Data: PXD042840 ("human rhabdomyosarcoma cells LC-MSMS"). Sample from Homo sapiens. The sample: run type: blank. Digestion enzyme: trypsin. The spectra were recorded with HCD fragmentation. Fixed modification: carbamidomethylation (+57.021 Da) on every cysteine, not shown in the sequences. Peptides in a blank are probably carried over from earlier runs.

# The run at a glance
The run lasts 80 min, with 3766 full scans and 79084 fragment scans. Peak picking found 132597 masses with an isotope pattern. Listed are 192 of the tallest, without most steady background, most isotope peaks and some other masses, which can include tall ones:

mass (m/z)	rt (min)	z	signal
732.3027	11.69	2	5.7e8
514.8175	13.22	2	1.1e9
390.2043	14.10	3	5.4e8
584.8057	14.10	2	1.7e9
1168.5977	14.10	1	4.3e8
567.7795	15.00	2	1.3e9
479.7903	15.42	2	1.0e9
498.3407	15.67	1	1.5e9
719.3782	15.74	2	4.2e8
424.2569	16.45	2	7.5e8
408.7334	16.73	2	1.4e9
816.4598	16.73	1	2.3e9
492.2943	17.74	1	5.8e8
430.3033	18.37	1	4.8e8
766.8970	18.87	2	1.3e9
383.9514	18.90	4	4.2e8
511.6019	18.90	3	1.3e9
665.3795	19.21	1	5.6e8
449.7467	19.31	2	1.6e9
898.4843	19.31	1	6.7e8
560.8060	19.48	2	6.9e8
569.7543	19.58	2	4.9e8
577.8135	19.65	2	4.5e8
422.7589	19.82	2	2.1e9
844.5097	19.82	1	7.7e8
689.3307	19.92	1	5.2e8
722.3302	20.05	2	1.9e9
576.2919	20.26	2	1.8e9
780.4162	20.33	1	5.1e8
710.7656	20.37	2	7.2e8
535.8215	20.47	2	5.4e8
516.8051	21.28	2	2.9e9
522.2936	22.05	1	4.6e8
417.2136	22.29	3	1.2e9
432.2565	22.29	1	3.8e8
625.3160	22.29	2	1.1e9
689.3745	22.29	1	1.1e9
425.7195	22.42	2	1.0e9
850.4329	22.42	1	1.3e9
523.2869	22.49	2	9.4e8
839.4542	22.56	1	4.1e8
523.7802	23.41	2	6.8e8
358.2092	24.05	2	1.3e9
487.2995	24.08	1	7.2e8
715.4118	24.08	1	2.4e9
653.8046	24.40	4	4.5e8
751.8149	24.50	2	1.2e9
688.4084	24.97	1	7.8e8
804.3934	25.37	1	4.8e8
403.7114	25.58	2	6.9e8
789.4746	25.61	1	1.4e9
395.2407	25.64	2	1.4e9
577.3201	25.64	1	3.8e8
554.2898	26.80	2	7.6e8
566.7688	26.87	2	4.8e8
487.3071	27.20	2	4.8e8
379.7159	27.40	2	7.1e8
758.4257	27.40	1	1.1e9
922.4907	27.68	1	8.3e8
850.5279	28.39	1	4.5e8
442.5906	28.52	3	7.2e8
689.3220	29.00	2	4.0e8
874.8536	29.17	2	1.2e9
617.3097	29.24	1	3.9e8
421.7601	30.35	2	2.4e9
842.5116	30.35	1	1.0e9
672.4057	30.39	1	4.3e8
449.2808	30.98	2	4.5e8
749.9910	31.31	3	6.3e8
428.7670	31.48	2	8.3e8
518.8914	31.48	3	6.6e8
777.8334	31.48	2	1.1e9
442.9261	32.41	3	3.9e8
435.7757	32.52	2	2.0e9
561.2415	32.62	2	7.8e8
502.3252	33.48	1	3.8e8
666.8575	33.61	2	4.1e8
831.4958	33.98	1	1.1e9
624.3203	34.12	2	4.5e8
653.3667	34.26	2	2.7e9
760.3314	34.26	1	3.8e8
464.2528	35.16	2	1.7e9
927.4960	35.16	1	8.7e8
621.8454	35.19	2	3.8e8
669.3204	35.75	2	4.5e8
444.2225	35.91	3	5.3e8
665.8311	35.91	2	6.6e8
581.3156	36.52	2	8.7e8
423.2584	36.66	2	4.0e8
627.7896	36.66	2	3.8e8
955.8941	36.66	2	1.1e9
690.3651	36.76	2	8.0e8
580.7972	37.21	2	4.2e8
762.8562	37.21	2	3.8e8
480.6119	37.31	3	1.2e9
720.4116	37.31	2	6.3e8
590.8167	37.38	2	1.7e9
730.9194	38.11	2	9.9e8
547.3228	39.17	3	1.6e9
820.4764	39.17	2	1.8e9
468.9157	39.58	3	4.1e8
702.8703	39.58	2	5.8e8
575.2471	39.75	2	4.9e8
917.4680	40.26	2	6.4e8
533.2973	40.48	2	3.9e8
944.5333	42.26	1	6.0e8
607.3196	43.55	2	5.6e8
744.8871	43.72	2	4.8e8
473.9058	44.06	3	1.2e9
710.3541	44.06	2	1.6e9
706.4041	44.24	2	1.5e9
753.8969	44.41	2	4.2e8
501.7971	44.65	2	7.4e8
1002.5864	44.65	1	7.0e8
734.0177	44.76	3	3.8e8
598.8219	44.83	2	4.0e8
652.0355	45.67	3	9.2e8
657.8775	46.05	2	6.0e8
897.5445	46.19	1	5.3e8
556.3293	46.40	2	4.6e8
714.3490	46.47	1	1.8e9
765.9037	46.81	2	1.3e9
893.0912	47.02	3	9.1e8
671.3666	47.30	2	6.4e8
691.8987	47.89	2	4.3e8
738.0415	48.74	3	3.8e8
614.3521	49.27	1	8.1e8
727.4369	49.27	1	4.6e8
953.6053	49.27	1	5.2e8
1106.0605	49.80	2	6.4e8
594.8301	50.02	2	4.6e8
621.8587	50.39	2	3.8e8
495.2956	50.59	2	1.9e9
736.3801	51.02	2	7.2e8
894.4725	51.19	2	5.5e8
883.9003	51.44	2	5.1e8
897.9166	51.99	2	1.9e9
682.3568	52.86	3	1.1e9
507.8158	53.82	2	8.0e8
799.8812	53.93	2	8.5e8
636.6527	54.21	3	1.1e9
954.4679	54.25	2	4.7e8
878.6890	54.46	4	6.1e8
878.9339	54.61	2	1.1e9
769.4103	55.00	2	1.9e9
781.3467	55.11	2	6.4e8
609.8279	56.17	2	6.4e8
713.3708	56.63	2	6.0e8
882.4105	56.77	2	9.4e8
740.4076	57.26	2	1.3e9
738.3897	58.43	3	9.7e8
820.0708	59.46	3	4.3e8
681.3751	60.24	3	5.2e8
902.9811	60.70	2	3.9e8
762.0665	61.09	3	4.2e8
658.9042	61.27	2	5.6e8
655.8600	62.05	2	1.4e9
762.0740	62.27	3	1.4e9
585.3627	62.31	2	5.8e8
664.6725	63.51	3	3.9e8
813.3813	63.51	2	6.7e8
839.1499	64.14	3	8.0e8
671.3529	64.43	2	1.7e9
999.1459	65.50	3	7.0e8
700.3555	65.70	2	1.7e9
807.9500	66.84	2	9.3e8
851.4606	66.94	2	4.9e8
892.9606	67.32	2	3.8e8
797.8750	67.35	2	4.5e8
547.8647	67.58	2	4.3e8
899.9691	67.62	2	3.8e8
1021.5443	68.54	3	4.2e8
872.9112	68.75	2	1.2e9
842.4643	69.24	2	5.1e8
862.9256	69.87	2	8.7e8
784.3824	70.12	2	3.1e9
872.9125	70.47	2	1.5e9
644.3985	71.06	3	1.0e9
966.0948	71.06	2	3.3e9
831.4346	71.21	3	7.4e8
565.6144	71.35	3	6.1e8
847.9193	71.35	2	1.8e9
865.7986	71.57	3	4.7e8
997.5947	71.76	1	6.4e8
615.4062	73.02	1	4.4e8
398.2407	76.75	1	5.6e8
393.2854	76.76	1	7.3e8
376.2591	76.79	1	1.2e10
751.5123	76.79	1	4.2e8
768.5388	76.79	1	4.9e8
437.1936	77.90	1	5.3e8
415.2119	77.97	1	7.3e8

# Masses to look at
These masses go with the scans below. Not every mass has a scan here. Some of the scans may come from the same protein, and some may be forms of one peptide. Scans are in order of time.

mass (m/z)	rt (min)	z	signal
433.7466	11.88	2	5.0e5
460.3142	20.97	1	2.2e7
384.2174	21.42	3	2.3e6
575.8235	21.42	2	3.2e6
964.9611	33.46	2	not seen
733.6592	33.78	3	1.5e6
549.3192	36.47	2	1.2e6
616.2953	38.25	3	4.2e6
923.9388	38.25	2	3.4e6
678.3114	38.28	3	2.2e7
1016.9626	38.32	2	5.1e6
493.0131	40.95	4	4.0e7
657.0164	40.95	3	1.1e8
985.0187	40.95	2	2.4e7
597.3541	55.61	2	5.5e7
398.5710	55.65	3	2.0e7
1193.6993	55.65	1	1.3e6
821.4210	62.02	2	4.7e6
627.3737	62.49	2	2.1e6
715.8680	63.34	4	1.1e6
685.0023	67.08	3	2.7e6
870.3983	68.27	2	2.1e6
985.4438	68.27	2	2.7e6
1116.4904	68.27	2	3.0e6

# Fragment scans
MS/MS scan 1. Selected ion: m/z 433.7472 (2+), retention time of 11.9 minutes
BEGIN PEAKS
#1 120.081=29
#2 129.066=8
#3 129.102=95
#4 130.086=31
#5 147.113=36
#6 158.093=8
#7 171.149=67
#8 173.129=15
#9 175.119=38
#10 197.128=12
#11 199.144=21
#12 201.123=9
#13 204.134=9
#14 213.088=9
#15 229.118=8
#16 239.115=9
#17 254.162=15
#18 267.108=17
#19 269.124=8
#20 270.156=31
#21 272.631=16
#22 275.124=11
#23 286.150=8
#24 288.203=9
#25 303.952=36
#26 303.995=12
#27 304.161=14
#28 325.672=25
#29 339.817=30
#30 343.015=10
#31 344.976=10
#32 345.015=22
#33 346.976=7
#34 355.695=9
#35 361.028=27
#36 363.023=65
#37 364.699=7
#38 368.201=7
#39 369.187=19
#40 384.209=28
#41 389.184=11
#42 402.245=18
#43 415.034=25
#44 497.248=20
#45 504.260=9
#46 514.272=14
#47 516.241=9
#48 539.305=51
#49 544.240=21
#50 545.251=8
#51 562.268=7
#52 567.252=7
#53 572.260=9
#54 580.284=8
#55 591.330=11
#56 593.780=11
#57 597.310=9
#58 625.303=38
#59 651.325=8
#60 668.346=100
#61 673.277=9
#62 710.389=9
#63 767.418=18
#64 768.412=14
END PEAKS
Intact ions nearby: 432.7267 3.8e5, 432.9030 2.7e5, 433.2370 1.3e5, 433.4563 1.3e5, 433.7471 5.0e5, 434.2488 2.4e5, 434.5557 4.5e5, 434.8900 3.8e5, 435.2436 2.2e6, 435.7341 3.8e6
Putative IDs:
1. VVEHNIR: secure
Ions assigned: 158.093 -> y_1-NH3; 171.149 -> a_2; 175.119 -> y_1; 199.144 -> b_2; 270.156 -> y_4^2; 288.203 -> y_2; 325.672 -> y_5-H2O^2; 384.209 -> y_6^2; 402.245 -> y_3; 539.305 -> y_4; 562.268 -> b_5-NH3; 651.325 -> y_5-NH3; 668.346 -> y_5; 767.418 -> y_6

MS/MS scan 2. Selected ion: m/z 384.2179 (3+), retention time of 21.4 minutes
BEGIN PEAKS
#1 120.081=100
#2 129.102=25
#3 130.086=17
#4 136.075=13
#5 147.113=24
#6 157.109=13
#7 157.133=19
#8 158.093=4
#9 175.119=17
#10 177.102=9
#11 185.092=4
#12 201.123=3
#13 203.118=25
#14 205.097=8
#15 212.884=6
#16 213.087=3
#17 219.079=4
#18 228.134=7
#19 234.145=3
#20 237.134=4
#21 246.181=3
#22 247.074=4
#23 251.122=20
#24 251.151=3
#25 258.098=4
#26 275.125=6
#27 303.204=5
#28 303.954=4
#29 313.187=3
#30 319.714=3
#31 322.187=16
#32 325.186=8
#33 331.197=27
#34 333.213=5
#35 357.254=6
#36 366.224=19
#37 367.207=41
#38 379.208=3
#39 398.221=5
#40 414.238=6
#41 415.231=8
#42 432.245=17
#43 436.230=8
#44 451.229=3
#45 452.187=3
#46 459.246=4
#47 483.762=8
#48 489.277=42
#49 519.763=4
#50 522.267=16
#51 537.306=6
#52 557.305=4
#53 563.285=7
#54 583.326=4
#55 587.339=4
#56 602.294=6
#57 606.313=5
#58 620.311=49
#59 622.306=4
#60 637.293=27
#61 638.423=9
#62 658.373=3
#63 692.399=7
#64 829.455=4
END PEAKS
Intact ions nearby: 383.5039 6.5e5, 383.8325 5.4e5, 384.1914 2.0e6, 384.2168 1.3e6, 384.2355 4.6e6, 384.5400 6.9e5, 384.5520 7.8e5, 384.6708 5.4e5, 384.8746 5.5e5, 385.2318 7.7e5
Putative IDs:
1. AIHHFIEGVK: secure
Ions assigned: 120.081 -> imm. F; 129.102 -> y_1-H2O; 130.086 -> y_1-NH3; 147.113 -> y_1; 157.133 -> a_2; 246.181 -> y_2; 303.204 -> y_3; 322.187 -> b_3; 398.221 -> int(HFI); 414.238 -> y_4-H2O; 415.231 -> y_7^2; 432.245 -> y_4; 459.246 -> b_4; 483.762 -> y_8^2; 606.313 -> b_5; 692.399 -> y_6; 829.455 -> y_7

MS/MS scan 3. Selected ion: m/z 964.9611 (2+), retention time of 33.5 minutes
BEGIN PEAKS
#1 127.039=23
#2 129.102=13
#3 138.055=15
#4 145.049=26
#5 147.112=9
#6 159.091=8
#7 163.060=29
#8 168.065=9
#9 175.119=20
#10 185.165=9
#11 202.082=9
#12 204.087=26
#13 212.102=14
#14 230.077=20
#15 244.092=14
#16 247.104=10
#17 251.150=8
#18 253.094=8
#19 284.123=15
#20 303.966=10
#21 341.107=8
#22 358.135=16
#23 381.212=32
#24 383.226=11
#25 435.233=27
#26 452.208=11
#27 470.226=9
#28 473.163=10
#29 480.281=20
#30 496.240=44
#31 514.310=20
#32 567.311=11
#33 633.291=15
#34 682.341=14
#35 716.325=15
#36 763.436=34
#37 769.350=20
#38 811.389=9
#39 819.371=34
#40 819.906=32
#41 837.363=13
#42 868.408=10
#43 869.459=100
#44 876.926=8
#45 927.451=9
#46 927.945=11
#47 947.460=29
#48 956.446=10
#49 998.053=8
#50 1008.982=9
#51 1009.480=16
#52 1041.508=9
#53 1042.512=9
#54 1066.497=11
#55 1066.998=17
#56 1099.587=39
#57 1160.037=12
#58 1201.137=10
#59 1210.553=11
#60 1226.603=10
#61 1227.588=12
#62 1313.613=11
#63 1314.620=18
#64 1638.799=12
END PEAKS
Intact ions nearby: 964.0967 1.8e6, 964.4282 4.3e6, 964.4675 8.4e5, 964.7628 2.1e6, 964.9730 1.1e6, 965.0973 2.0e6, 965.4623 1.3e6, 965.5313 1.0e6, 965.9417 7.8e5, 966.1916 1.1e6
Putative IDs:
1. HDWHQ(deam)TGGEVTISVYAK: uncertain
Ions assigned: 129.102 -> y_1-H2O; 147.112 -> y_1; 159.091 -> imm. W; 253.094 -> b_2; 381.212 -> y_3; 480.281 -> y_4; 567.311 -> y_5; 716.325 -> b_13-H2O^2; 763.436 -> y_7-H2O; 956.446 -> parent-NH3^2

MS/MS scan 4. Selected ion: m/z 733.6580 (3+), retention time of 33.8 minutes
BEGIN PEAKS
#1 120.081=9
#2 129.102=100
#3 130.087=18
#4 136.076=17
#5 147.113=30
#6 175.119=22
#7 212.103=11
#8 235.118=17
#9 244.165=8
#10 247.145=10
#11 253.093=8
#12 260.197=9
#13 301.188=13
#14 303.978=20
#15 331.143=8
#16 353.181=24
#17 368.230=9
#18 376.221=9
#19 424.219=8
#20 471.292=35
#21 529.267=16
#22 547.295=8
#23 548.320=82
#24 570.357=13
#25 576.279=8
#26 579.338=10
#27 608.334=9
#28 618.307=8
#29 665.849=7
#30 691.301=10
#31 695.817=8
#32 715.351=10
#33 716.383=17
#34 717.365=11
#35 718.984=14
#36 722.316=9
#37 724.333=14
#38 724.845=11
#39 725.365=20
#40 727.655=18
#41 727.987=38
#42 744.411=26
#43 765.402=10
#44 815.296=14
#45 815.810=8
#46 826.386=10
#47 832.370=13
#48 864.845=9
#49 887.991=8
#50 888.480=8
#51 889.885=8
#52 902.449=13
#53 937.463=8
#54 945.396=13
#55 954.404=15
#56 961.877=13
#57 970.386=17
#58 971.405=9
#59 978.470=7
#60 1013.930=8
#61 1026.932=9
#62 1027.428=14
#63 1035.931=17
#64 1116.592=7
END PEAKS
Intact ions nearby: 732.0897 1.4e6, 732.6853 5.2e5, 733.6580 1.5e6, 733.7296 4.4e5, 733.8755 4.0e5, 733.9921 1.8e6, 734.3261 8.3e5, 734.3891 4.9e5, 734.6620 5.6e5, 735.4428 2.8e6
Putative IDs:
1. KYEDICPSTHNMDVPNIK, carrying a calcium ion in place of two protons (+37.947 Da) at an undetermined site: probable
Ions assigned: 129.102 -> y_1-H2O; 130.087 -> y_1-NH3; 136.076 -> imm. Y; 147.113 -> y_1; 260.197 -> y_2; 471.292 -> y_4; 570.357 -> y_5; 695.817 -> y_12^2; 727.655 -> parent-H2O^3; 727.987 -> parent-NH3^3; 815.296 -> b_13^2; 832.370 -> y_14^2; 864.845 -> b_14^2; 889.885 -> y_15^2; 945.396 -> y_16-H2O^2; 954.404 -> y_16^2; 961.877 -> b_16-NH3^2; 970.386 -> b_16^2; 1026.932 -> b_17^2; 1027.428 -> y_17-NH3^2; 1035.931 -> y_17^2

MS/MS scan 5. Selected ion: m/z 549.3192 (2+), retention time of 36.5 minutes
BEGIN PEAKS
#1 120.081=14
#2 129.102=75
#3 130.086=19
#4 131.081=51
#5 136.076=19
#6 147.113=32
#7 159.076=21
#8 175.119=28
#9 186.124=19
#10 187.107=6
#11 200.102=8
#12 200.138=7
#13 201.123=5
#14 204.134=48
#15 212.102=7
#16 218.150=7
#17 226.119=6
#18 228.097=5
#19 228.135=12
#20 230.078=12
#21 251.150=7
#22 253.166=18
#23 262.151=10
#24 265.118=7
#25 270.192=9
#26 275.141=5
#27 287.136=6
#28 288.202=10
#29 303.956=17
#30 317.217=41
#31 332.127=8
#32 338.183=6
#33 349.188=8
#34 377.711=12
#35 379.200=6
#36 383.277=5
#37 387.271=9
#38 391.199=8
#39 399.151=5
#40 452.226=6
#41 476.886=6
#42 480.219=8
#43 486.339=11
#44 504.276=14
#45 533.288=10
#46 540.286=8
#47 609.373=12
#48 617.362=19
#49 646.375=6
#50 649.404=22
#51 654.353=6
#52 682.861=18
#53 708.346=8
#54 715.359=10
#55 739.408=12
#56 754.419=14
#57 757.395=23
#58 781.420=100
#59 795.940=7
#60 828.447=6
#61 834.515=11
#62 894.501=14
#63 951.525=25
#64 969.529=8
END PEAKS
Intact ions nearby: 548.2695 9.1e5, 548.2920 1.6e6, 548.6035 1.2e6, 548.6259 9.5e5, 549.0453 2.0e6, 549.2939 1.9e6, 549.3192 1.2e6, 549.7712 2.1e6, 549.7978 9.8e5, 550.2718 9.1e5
Putative IDs:
1. LRLPEGDLGK: secure
Ions assigned: 129.102 -> y_1-H2O; 130.086 -> y_1-NH3; 147.113 -> y_1; 186.124 -> y_2-H2O; 187.107 -> y_2-NH3; 204.134 -> y_2; 253.166 -> b_2-NH3; 270.192 -> b_2; 317.217 -> y_3; 383.277 -> b_3; 399.151 -> int(PEGD); 609.373 -> b_5; 715.359 -> y_7; 781.420 -> b_7; 828.447 -> y_8; 894.501 -> b_8; 951.525 -> b_9

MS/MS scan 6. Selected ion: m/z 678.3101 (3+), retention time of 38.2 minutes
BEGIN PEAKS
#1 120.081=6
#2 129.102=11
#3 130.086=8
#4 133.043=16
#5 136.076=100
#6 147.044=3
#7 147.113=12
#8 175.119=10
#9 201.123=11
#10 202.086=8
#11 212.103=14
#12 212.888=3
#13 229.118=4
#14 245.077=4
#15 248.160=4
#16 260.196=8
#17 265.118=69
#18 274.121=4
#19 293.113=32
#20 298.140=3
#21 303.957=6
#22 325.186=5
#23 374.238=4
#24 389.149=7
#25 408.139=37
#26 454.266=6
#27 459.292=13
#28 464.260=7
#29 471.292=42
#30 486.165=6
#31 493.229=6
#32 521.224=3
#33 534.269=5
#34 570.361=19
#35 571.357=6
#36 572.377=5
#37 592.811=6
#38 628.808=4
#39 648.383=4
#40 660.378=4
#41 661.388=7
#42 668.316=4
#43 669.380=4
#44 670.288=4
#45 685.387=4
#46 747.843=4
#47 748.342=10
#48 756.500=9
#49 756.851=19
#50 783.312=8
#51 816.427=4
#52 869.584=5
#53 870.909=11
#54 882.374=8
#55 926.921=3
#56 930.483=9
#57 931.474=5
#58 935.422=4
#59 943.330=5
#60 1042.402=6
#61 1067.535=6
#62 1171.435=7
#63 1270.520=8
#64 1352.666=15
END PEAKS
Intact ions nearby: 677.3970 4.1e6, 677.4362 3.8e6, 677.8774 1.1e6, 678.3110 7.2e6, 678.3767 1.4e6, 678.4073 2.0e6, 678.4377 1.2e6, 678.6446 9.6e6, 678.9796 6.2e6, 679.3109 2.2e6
Compared with scan 4, this peptide measures about 166.04 Da lighter. Shared peaks include that scan's y_1, y_2, y_4 and y_5.
Putative IDs:
1. YEDICPSTHNMDVPNIK: secure
Ions assigned: 129.102 -> y_1-H2O; 130.086 -> y_1-NH3; 133.043 -> imm. C(cam); 136.076 -> imm. Y; 147.113 -> y_1; 201.123 -> int(DI-CO); 212.103 -> int(PN); 229.118 -> int(DI); 245.077 -> int(ED); 260.196 -> y_2; 265.118 -> a_2; 274.121 -> int(IC); 293.113 -> b_2; 325.186 -> int(PNI); 374.238 -> y_3; 389.149 -> int(DIC); 408.139 -> b_3; 454.266 -> y_4-NH3; 471.292 -> y_4; 493.229 -> a_4; 521.224 -> b_4; 534.269 -> y_9^2; 570.361 -> y_5; 668.316 -> y_12-NH3^2; 685.387 -> y_6; 747.843 -> y_13-H2O^2; 748.342 -> y_13-NH3^2; 756.851 -> y_13^2; 816.427 -> y_7; 870.909 -> y_15^2; 926.921 -> y_16-NH3^2; 935.422 -> y_16^2; 1067.535 -> y_9; 1352.666 -> y_12

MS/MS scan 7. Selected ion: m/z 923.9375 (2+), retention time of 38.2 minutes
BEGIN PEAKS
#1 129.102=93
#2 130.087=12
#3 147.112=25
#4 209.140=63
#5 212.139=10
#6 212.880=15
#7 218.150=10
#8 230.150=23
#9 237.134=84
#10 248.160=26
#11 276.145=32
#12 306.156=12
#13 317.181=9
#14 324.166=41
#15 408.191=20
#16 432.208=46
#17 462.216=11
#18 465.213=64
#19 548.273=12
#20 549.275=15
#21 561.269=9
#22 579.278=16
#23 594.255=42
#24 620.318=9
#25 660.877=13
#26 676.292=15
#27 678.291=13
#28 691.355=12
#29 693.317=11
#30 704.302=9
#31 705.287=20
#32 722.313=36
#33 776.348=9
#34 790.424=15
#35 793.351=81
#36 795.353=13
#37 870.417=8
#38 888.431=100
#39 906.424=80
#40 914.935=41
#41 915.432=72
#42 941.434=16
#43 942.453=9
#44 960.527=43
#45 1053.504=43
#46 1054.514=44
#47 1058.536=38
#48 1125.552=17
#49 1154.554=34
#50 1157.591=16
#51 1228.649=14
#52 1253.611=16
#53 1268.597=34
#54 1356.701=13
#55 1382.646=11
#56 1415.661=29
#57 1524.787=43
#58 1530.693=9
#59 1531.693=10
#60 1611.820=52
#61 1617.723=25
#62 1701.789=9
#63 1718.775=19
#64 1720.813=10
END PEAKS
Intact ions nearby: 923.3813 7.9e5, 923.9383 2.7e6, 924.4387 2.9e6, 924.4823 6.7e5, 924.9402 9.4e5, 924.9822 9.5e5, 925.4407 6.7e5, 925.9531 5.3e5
Putative IDs:
1. KTSDFNTFLAQEGCTK: secure
Ions assigned: 129.102 -> y_1-H2O; 130.087 -> y_1-NH3; 147.112 -> y_1; 212.139 -> b_2-H2O; 230.150 -> b_2; 248.160 -> y_2; 317.181 -> b_3; 408.191 -> y_3; 432.208 -> b_4; 462.216 -> b_8-H2O^2; 465.213 -> y_4; 561.269 -> b_5-H2O; 579.278 -> b_5; 594.255 -> y_5; 676.292 -> b_6-NH3; 693.317 -> b_6; 704.302 -> y_6-H2O; 705.287 -> y_6-NH3; 722.313 -> y_6; 776.348 -> b_7-H2O; 793.351 -> y_7; 888.431 -> y_8-H2O; 906.424 -> y_8; 914.935 -> parent-H2O^2; 915.432 -> parent-NH3^2; 941.434 -> b_8; 1053.504 -> y_9; 1054.514 -> b_9; 1125.552 -> b_10; 1154.554 -> y_10; 1253.611 -> b_11; 1268.597 -> y_11; 1382.646 -> b_12; 1415.661 -> y_12; 1530.693 -> y_13; 1531.693 -> y_13 13C; 1617.723 -> y_14; 1718.775 -> y_15
Likely interfering peptide: HVSPAGAAVGIPLSEDEAK/2 at m/z 924.48, with 218.150 -> y_2; 237.134 -> b_2; 324.166 -> b_3; 549.275 -> b_6; 620.318 -> b_7; 678.291 -> y_6; 691.355 -> b_8; 790.424 -> b_9; 960.527 -> b_11; 1058.536 -> y_10; 1228.649 -> y_12; 1356.701 -> y_14; 1524.787 -> y_16; 1611.820 -> y_17

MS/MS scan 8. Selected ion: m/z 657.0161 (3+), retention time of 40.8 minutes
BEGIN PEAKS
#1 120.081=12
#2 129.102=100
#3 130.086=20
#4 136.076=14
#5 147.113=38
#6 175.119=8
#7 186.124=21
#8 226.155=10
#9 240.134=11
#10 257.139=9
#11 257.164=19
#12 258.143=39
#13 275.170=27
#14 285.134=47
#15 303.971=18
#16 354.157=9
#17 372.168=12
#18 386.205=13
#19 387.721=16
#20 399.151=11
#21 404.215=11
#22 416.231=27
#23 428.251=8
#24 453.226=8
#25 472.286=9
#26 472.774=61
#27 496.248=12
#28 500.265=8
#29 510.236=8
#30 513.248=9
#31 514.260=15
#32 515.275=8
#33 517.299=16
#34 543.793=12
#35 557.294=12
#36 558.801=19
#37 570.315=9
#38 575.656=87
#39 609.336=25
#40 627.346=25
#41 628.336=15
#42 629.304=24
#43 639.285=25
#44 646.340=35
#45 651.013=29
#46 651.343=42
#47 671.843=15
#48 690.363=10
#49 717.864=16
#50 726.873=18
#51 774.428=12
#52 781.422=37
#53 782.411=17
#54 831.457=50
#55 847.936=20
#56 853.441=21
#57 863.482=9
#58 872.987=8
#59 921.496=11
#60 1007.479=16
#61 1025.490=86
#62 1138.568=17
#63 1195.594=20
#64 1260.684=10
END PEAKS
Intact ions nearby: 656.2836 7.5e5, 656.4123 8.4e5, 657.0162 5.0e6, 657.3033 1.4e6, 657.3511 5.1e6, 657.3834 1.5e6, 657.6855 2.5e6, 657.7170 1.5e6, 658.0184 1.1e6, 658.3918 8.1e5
Putative IDs:
1. EDLRLPEGDLGKEIEQK: secure
Ions assigned: 129.102 -> y_1-H2O; 130.086 -> y_1-NH3; 147.113 -> y_1; 186.124 -> int(GK); 258.143 -> y_2-NH3; 275.170 -> y_2; 386.205 -> y_3-H2O; 387.721 -> y_6^2; 399.151 -> int(PEGD); 404.215 -> y_3; 416.231 -> y_7^2; 428.251 -> int(LGKE); 472.774 -> y_8^2; 496.248 -> b_4-H2O; 500.265 -> y_4-NH3; 513.248 -> b_9^2; 514.260 -> b_4; 517.299 -> y_4; 558.801 -> y_10^2; 575.656 -> y_15^3; 609.336 -> b_5-H2O; 627.346 -> b_5; 628.336 -> y_5-H2O; 646.340 -> y_5; 651.013 -> parent-H2O^3; 651.343 -> parent-NH3^3; 671.843 -> y_12^2; 717.864 -> b_13-H2O^2; 726.873 -> b_13^2; 774.428 -> y_6; 831.457 -> y_7; 847.936 -> b_15^2; 853.441 -> b_7; 1007.479 -> b_9-H2O; 1025.490 -> b_9; 1138.568 -> b_10; 1195.594 -> b_11

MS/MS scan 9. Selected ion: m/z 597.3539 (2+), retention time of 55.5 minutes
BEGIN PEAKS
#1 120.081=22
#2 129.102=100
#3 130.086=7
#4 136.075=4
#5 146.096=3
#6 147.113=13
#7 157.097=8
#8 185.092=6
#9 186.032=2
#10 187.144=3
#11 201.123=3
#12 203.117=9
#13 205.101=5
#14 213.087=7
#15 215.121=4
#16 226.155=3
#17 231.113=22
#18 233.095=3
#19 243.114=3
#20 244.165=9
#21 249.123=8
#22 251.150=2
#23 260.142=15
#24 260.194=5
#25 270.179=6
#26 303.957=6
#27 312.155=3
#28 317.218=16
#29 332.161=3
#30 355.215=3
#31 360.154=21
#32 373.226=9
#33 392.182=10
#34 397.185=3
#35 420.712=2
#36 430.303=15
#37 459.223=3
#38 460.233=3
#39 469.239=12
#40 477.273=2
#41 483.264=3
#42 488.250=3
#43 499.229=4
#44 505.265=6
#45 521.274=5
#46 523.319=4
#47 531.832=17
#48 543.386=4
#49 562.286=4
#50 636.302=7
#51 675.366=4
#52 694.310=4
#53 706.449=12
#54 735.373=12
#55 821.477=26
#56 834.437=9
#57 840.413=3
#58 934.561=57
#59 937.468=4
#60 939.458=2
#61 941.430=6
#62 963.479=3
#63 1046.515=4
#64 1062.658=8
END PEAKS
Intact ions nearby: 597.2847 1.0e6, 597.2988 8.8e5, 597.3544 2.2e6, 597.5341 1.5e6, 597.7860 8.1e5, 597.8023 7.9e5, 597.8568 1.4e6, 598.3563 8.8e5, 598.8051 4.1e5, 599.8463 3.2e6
Putative IDs:
1. MKLDYILGLK: secure
Ions assigned: 129.102 -> y_1-H2O; 130.086 -> y_1-NH3; 136.075 -> imm. Y; 147.113 -> y_1; 243.114 -> b_2-NH3; 260.142 -> b_2; 260.194 -> y_2; 317.218 -> y_3; 355.215 -> b_3-H2O; 373.226 -> b_3; 392.182 -> int(LDY); 430.303 -> y_4; 488.250 -> b_4; 505.265 -> int(LDYI); 523.319 -> y_9-NH3^2; 531.832 -> y_9^2; 543.386 -> y_5; 706.449 -> y_6; 821.477 -> y_7; 934.561 -> y_8; 1062.658 -> y_9

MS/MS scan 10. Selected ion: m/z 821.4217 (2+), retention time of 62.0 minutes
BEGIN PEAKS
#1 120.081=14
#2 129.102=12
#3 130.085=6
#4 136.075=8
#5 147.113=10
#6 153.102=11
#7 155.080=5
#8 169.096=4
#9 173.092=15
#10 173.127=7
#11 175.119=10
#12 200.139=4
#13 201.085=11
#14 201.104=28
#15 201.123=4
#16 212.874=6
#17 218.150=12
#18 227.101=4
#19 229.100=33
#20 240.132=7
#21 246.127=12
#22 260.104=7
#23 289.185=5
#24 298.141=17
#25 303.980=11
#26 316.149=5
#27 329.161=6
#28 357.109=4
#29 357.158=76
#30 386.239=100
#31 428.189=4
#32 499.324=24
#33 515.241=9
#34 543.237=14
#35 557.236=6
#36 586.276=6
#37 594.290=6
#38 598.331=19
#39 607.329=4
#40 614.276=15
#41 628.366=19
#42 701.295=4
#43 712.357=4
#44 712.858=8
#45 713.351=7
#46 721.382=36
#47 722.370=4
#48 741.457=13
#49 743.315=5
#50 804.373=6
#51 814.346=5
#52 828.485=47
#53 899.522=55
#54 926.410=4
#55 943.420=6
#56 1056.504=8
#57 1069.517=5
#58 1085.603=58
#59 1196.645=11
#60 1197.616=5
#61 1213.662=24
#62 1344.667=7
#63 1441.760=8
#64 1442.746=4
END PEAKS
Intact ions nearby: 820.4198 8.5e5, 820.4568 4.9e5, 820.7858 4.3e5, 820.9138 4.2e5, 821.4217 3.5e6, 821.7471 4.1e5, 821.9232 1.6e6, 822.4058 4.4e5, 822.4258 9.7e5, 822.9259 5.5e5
Putative IDs:
1. AEPMQWASLELPAAK: secure
Ions assigned: 129.102 -> y_1-H2O; 130.085 -> y_1-NH3; 147.113 -> y_1; 169.096 -> int(PA); 173.092 -> a_2; 200.139 -> y_2-H2O; 201.085 -> b_2; 201.104 -> int(PM-CO); 201.123 -> y_2-NH3; 218.150 -> y_2; 227.101 -> int(EP); 229.100 -> int(PM); 240.132 -> int(PAA); 289.185 -> y_3; 298.141 -> b_3; 357.158 -> int(PMQ); 386.239 -> y_4; 499.324 -> y_5; 543.237 -> int(PMQW); 557.236 -> b_5; 598.331 -> y_11-H2O^2; 607.329 -> y_11^2; 614.276 -> int(PMQWA); 628.366 -> y_6; 712.858 -> y_13-NH3^2; 721.382 -> y_13^2; 741.457 -> y_7; 743.315 -> b_6; 814.346 -> b_7; 828.485 -> y_8; 899.522 -> y_9; 1085.603 -> y_10; 1196.645 -> y_11-NH3; 1213.662 -> y_11; 1441.760 -> y_13

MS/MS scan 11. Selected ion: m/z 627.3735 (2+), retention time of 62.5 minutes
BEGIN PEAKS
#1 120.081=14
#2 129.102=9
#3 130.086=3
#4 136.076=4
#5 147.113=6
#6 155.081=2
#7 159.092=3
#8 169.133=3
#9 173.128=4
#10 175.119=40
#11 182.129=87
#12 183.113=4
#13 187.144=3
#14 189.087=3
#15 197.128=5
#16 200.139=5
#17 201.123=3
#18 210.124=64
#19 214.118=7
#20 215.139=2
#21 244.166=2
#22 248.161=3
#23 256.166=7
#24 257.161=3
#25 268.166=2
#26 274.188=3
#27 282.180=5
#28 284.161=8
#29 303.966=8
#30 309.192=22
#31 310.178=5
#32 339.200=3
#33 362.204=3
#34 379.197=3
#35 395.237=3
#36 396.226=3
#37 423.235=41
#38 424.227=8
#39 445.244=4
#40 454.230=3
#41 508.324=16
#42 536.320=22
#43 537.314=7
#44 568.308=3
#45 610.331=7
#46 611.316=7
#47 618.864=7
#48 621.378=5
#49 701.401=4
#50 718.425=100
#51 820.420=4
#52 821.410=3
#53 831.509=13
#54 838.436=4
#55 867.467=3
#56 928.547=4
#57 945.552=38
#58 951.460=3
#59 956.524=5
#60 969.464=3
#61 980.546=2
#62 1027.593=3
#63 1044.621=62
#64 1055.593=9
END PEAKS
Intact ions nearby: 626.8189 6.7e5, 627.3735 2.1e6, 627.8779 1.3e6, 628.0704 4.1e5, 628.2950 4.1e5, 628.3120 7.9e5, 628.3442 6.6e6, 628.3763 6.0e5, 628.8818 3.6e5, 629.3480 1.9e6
Putative IDs: no reliable match

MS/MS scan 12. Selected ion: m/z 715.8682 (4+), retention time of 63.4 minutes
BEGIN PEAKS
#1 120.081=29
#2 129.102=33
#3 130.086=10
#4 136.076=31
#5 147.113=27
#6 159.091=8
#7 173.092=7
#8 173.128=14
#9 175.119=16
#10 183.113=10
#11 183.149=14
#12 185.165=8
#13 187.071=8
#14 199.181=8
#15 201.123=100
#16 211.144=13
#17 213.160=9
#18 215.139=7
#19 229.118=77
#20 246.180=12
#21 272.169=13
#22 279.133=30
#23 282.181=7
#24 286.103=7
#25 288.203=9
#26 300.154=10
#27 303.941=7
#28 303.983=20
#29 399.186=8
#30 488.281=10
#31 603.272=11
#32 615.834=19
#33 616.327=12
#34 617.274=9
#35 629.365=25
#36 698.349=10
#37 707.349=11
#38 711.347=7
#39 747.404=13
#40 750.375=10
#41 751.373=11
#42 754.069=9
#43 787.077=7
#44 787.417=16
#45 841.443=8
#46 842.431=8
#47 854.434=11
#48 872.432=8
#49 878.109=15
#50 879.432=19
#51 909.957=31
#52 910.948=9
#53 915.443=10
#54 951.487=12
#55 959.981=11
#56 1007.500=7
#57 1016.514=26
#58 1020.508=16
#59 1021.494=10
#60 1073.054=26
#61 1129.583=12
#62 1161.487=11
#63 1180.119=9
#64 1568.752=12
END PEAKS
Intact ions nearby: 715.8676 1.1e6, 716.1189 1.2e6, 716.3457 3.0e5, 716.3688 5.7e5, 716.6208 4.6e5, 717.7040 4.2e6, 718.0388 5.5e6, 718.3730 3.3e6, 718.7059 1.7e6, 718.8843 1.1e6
Putative IDs:
1. VEAN(deam)STLLNVHIVFEGEKEFDQNVK: favoured
2. VEANSTLLNVHIVFEGEKEFDQNVK at M+1: outside chance
The extra dalton could be deamidation or an isotope peak.
Ions assigned for the first candidate: 120.081 -> imm. F; 129.102 -> y_1-H2O; 130.086 -> y_1-NH3; 147.113 -> y_1; 185.165 -> int(IV-CO); 187.071 -> int(AN(deam)); 201.123 -> a_2; 213.160 -> int(IV); 215.139 -> int(TL); 229.118 -> b_2; 246.180 -> y_2; 300.154 -> b_3; 488.281 -> y_4; 603.272 -> b_6; 698.349 -> b_7-H2O; 750.375 -> y_6; 787.077 -> y_20^3; 787.417 -> y_20^3 13C; 854.434 -> y_22^3; 872.432 -> b_23^3; 878.109 -> y_23^3; 879.432 -> y_7; 909.957 -> y_15^2; 1007.500 -> y_8; 1016.514 -> y_17^2; 1073.054 -> y_18^2; 1129.583 -> b_20^2; 1180.119 -> y_20^2; 1568.752 -> y_13

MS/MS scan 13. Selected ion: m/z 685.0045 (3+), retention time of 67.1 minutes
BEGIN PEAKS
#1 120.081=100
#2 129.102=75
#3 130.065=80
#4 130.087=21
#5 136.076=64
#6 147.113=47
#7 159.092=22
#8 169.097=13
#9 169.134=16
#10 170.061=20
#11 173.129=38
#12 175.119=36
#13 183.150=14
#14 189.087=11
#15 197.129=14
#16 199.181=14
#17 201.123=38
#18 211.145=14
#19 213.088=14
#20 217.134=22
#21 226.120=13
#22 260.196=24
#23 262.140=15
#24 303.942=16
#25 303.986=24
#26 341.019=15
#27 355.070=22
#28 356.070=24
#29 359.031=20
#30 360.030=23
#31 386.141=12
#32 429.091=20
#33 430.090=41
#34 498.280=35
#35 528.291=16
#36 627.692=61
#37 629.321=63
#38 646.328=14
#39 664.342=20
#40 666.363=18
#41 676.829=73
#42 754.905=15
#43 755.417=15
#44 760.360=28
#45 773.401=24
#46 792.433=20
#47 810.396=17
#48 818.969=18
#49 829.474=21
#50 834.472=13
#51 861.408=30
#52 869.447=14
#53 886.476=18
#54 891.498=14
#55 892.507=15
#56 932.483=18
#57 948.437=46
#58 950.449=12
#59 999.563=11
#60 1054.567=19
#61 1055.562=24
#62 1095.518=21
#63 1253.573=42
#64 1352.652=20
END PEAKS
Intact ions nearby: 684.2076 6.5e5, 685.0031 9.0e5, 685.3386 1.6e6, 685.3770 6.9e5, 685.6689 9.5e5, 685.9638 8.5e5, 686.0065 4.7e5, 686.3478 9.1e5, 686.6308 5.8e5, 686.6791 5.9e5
Putative IDs:
1. LSN(deam)TQGVVSAFSTMMSVHR: uncertain
2. LSNTQGVVSAFSTMMSVHR at M+1: outside chance
The extra dalton could be deamidation or an isotope peak.
Ions assigned for the first candidate: 120.081 -> imm. F; 173.129 -> a_2; 175.119 -> y_1; 201.123 -> b_2; 498.280 -> y_4; 629.321 -> y_5; 676.829 -> y_12^2; 760.360 -> y_6; 810.396 -> y_15-NH3^2; 861.408 -> y_7; 869.447 -> b_9-H2O; 948.437 -> y_8; 1095.518 -> y_9; 1253.573 -> y_11; 1352.652 -> y_12

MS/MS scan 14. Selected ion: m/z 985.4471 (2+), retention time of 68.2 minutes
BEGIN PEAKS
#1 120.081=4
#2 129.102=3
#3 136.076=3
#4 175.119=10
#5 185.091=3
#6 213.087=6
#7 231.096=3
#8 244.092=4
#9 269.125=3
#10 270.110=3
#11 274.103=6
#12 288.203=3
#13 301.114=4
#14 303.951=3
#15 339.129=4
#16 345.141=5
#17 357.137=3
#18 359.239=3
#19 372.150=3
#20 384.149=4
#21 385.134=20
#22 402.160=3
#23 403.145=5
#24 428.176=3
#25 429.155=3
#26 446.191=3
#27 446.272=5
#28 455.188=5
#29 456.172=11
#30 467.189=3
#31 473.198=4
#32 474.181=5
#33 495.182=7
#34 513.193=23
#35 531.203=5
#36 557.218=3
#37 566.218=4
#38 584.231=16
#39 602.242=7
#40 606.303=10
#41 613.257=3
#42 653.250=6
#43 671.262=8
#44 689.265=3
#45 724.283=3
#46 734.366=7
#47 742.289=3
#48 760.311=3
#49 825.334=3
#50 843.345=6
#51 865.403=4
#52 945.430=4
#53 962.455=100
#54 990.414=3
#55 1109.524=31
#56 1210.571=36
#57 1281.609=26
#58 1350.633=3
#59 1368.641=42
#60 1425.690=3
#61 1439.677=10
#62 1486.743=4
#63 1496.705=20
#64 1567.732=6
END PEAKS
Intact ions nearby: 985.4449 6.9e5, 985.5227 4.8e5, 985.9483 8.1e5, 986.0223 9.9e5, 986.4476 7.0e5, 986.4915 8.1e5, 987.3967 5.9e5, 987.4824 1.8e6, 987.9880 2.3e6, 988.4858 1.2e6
Putative IDs:
1. ETGDAGASATFPMQCSALR: secure
Ions assigned: 120.081 -> imm. F; 175.119 -> y_1; 213.087 -> b_2-H2O; 231.096 -> b_2; 244.092 -> int(GDA); 270.110 -> b_3-H2O; 274.103 -> int(TGD); 288.203 -> y_2; 301.114 -> int(GDAG); 345.141 -> int(TGDA); 359.239 -> y_3; 385.134 -> b_4-H2O; 403.145 -> b_4; 446.191 -> a_5; 446.272 -> y_4; 456.172 -> b_5-H2O; 474.181 -> b_5; 513.193 -> b_6-H2O; 531.203 -> b_6; 584.231 -> b_7-H2O; 602.242 -> b_7; 606.303 -> y_5; 671.262 -> b_8-H2O; 734.366 -> y_6; 760.311 -> b_9; 843.345 -> b_10-H2O; 865.403 -> y_7; 945.430 -> y_8-NH3; 962.455 -> y_8; 990.414 -> b_11-H2O; 1109.524 -> y_9; 1210.571 -> y_10; 1281.609 -> y_11; 1350.633 -> y_12-H2O; 1368.641 -> y_12; 1439.677 -> y_13; 1496.705 -> y_14; 1567.732 -> y_15

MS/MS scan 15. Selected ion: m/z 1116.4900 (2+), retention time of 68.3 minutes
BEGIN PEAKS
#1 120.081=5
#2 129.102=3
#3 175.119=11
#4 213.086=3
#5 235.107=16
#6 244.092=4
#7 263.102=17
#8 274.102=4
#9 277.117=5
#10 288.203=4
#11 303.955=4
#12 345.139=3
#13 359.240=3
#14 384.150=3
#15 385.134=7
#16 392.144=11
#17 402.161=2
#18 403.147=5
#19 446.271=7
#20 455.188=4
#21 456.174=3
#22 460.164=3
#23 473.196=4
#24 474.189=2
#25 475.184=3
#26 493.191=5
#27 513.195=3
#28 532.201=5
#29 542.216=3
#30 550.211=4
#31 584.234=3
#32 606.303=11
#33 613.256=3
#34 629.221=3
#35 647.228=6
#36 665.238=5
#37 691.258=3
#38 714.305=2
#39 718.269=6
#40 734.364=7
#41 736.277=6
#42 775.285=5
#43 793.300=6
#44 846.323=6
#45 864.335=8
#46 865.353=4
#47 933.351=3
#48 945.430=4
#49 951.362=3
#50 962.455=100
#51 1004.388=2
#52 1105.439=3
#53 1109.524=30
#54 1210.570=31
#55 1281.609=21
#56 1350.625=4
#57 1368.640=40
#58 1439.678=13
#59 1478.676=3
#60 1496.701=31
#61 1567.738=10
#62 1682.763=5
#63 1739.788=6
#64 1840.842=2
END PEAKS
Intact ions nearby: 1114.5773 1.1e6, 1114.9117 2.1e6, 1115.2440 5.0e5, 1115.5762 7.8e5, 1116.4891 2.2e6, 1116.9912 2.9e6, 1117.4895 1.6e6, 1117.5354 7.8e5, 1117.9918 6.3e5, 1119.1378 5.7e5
Against scan 14, this peptide measures about 262.09 Da heavier. The two peak together, so the shorter may have broken off the longer in the ion source. The peaks in common include scan 14's y_8, y_9, y_10, y_11, y_12, y_13, y_14 and y_15. Shifted by that mass: scan 14's b_2 to 493.191 (b_4 here), b_4 to 665.238 (b_6 here), b_5 to 736.277 (b_7 here), b_6 to 793.300 (b_8 here), b_7 to 864.335 (b_9 here).
Putative IDs:
1. DFETGDAGASATFPMQCSALR: secure
Ions assigned: 120.081 -> imm. F; 175.119 -> y_1; 235.107 -> a_2; 244.092 -> int(GDA); 263.102 -> b_2; 274.102 -> int(TGD); 277.117 -> int(FE); 288.203 -> y_2; 345.139 -> int(TGDA); 359.240 -> y_3; 392.144 -> b_3; 403.147 -> int(ETGD); 446.271 -> y_4; 475.184 -> b_4-H2O; 493.191 -> b_4; 532.201 -> b_5-H2O; 550.211 -> b_5; 606.303 -> y_5; 647.228 -> b_6-H2O; 665.238 -> b_6; 718.269 -> b_7-H2O; 734.364 -> y_6; 736.277 -> b_7; 775.285 -> b_8-H2O; 793.300 -> b_8; 846.323 -> b_9-H2O; 864.335 -> b_9; 933.351 -> b_10-H2O; 945.430 -> y_8-NH3; 951.362 -> b_10; 962.455 -> y_8; 1004.388 -> b_11-H2O; 1105.439 -> b_12-H2O; 1109.524 -> y_9; 1210.570 -> y_10; 1281.609 -> y_11; 1350.625 -> y_12-H2O; 1368.640 -> y_12; 1439.678 -> y_13; 1478.676 -> y_14-H2O; 1496.701 -> y_14; 1567.738 -> y_15; 1682.763 -> y_16; 1739.788 -> y_17; 1840.842 -> y_18

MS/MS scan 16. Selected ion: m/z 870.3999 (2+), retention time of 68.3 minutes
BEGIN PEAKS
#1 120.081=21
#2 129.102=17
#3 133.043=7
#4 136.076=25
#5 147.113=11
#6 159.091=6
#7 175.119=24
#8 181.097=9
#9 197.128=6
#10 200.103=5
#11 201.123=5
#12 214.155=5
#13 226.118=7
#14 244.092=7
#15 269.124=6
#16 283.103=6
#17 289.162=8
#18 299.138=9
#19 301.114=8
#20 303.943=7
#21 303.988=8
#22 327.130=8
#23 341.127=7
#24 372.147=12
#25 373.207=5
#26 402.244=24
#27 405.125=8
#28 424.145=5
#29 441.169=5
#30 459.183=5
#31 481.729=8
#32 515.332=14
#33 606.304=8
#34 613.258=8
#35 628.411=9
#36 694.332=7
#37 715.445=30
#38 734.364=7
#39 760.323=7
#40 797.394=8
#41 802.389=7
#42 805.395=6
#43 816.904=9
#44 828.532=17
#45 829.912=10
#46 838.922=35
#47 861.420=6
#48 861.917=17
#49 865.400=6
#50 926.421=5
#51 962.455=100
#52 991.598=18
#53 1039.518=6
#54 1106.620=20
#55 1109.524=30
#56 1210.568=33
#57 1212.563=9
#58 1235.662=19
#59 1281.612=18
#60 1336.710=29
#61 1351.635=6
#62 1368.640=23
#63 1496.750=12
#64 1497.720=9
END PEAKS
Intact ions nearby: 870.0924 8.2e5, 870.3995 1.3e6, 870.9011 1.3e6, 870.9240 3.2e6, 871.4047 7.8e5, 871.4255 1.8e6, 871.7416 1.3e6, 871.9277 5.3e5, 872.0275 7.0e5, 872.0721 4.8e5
Relative to scan 14, this peptide measures about 230.09 Da lighter. The two peak together, so the shorter may have broken off the longer in the ion source. Shared peaks include scan 14's y_5, y_6, y_7, y_8, y_9, y_10, y_11 and y_12. Shifted by that mass: that scan's b_5 to 244.092 (b_3 here), b_6 to 301.114 (b_4 here), b_7 to 372.147 (b_5 here).
Putative IDs:
1. GDAGASATFPMQCSALR: secure
Ions assigned: 120.081 -> imm. F; 133.043 -> imm. C(cam); 175.119 -> y_1; 200.103 -> int(AGA); 244.092 -> b_3; 283.103 -> b_4-H2O; 301.114 -> b_4; 372.147 -> b_5; 441.169 -> b_6-H2O; 459.183 -> b_6; 481.729 -> y_8^2; 606.304 -> y_5; 613.258 -> b_8-H2O; 734.364 -> y_6; 760.323 -> b_9-H2O; 865.400 -> y_7; 962.455 -> y_8; 1109.524 -> y_9; 1210.568 -> y_10; 1281.612 -> y_11; 1368.640 -> y_12

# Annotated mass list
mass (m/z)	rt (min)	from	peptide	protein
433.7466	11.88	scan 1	VVEHNIR	PSMD12
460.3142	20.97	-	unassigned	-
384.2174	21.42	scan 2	AIHHFIEGVK	IFIT2
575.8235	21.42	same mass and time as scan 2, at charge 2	AIHHFIEGVK	IFIT2
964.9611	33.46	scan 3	HDWHQ(deam)TGGEVTISVYAK (uncertain)	CHORDC1, if the peptide is right
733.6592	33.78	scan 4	KYEDICPSTHNMDVPNIK + a calcium ion in place of two protons (+37.947 Da) (site open)	EIF5A (or a close relative)
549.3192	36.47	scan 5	LRLPEGDLGK	EIF5A (or a close relative)
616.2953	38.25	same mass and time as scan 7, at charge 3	KTSDFNTFLAQEGCTK	CHORDC1
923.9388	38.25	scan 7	KTSDFNTFLAQEGCTK	CHORDC1
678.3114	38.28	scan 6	YEDICPSTHNMDVPNIK	EIF5A (or a close relative)
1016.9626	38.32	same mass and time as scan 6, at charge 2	YEDICPSTHNMDVPNIK	EIF5A (or a close relative)
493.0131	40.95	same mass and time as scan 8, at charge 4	EDLRLPEGDLGKEIEQK	EIF5A (or a close relative)
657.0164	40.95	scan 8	EDLRLPEGDLGKEIEQK	EIF5A (or a close relative)
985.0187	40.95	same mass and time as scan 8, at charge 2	EDLRLPEGDLGKEIEQK	EIF5A (or a close relative)
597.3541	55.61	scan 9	MKLDYILGLK	RPS9
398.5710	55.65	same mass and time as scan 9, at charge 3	MKLDYILGLK	RPS9
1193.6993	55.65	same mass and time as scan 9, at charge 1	MKLDYILGLK	RPS9
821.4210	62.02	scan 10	AEPMQWASLELPAAK	CHORDC1
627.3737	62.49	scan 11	unassigned	-
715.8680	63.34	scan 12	VEAN(deam)STLLNVHIVFEGEKEFDQNVK (uncertain)	CHORDC1
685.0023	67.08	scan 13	LSN(deam)TQGVVSAFSTMMSVHR (uncertain)	ATP5PO
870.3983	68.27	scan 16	GDAGASATFPMQCSALR	EIF5A (or a close relative)
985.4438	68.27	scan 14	ETGDAGASATFPMQCSALR	EIF5A (or a close relative)
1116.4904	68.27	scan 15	DFETGDAGASATFPMQCSALR	EIF5A (or a close relative)

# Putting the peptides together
- Scans 4, 5, 6, 8, 14, 15 and 16: 7 peptides of Eukaryotic translation initiation factor 5A-1 (EIF5A, P63241). These scans cover residues 6-26, 68-85 and 110-126 of its 154 residues. Each could also come from a close relative.
- Scans 7, 10 and 12: 3 peptides of Cysteine and histidine-rich domain-containing protein 1 (CHORDC1, Q9UHD1). These scans cover residues 198-213, 257-281 and 307-321 of its 332 residues. Scan 3 may belong here too.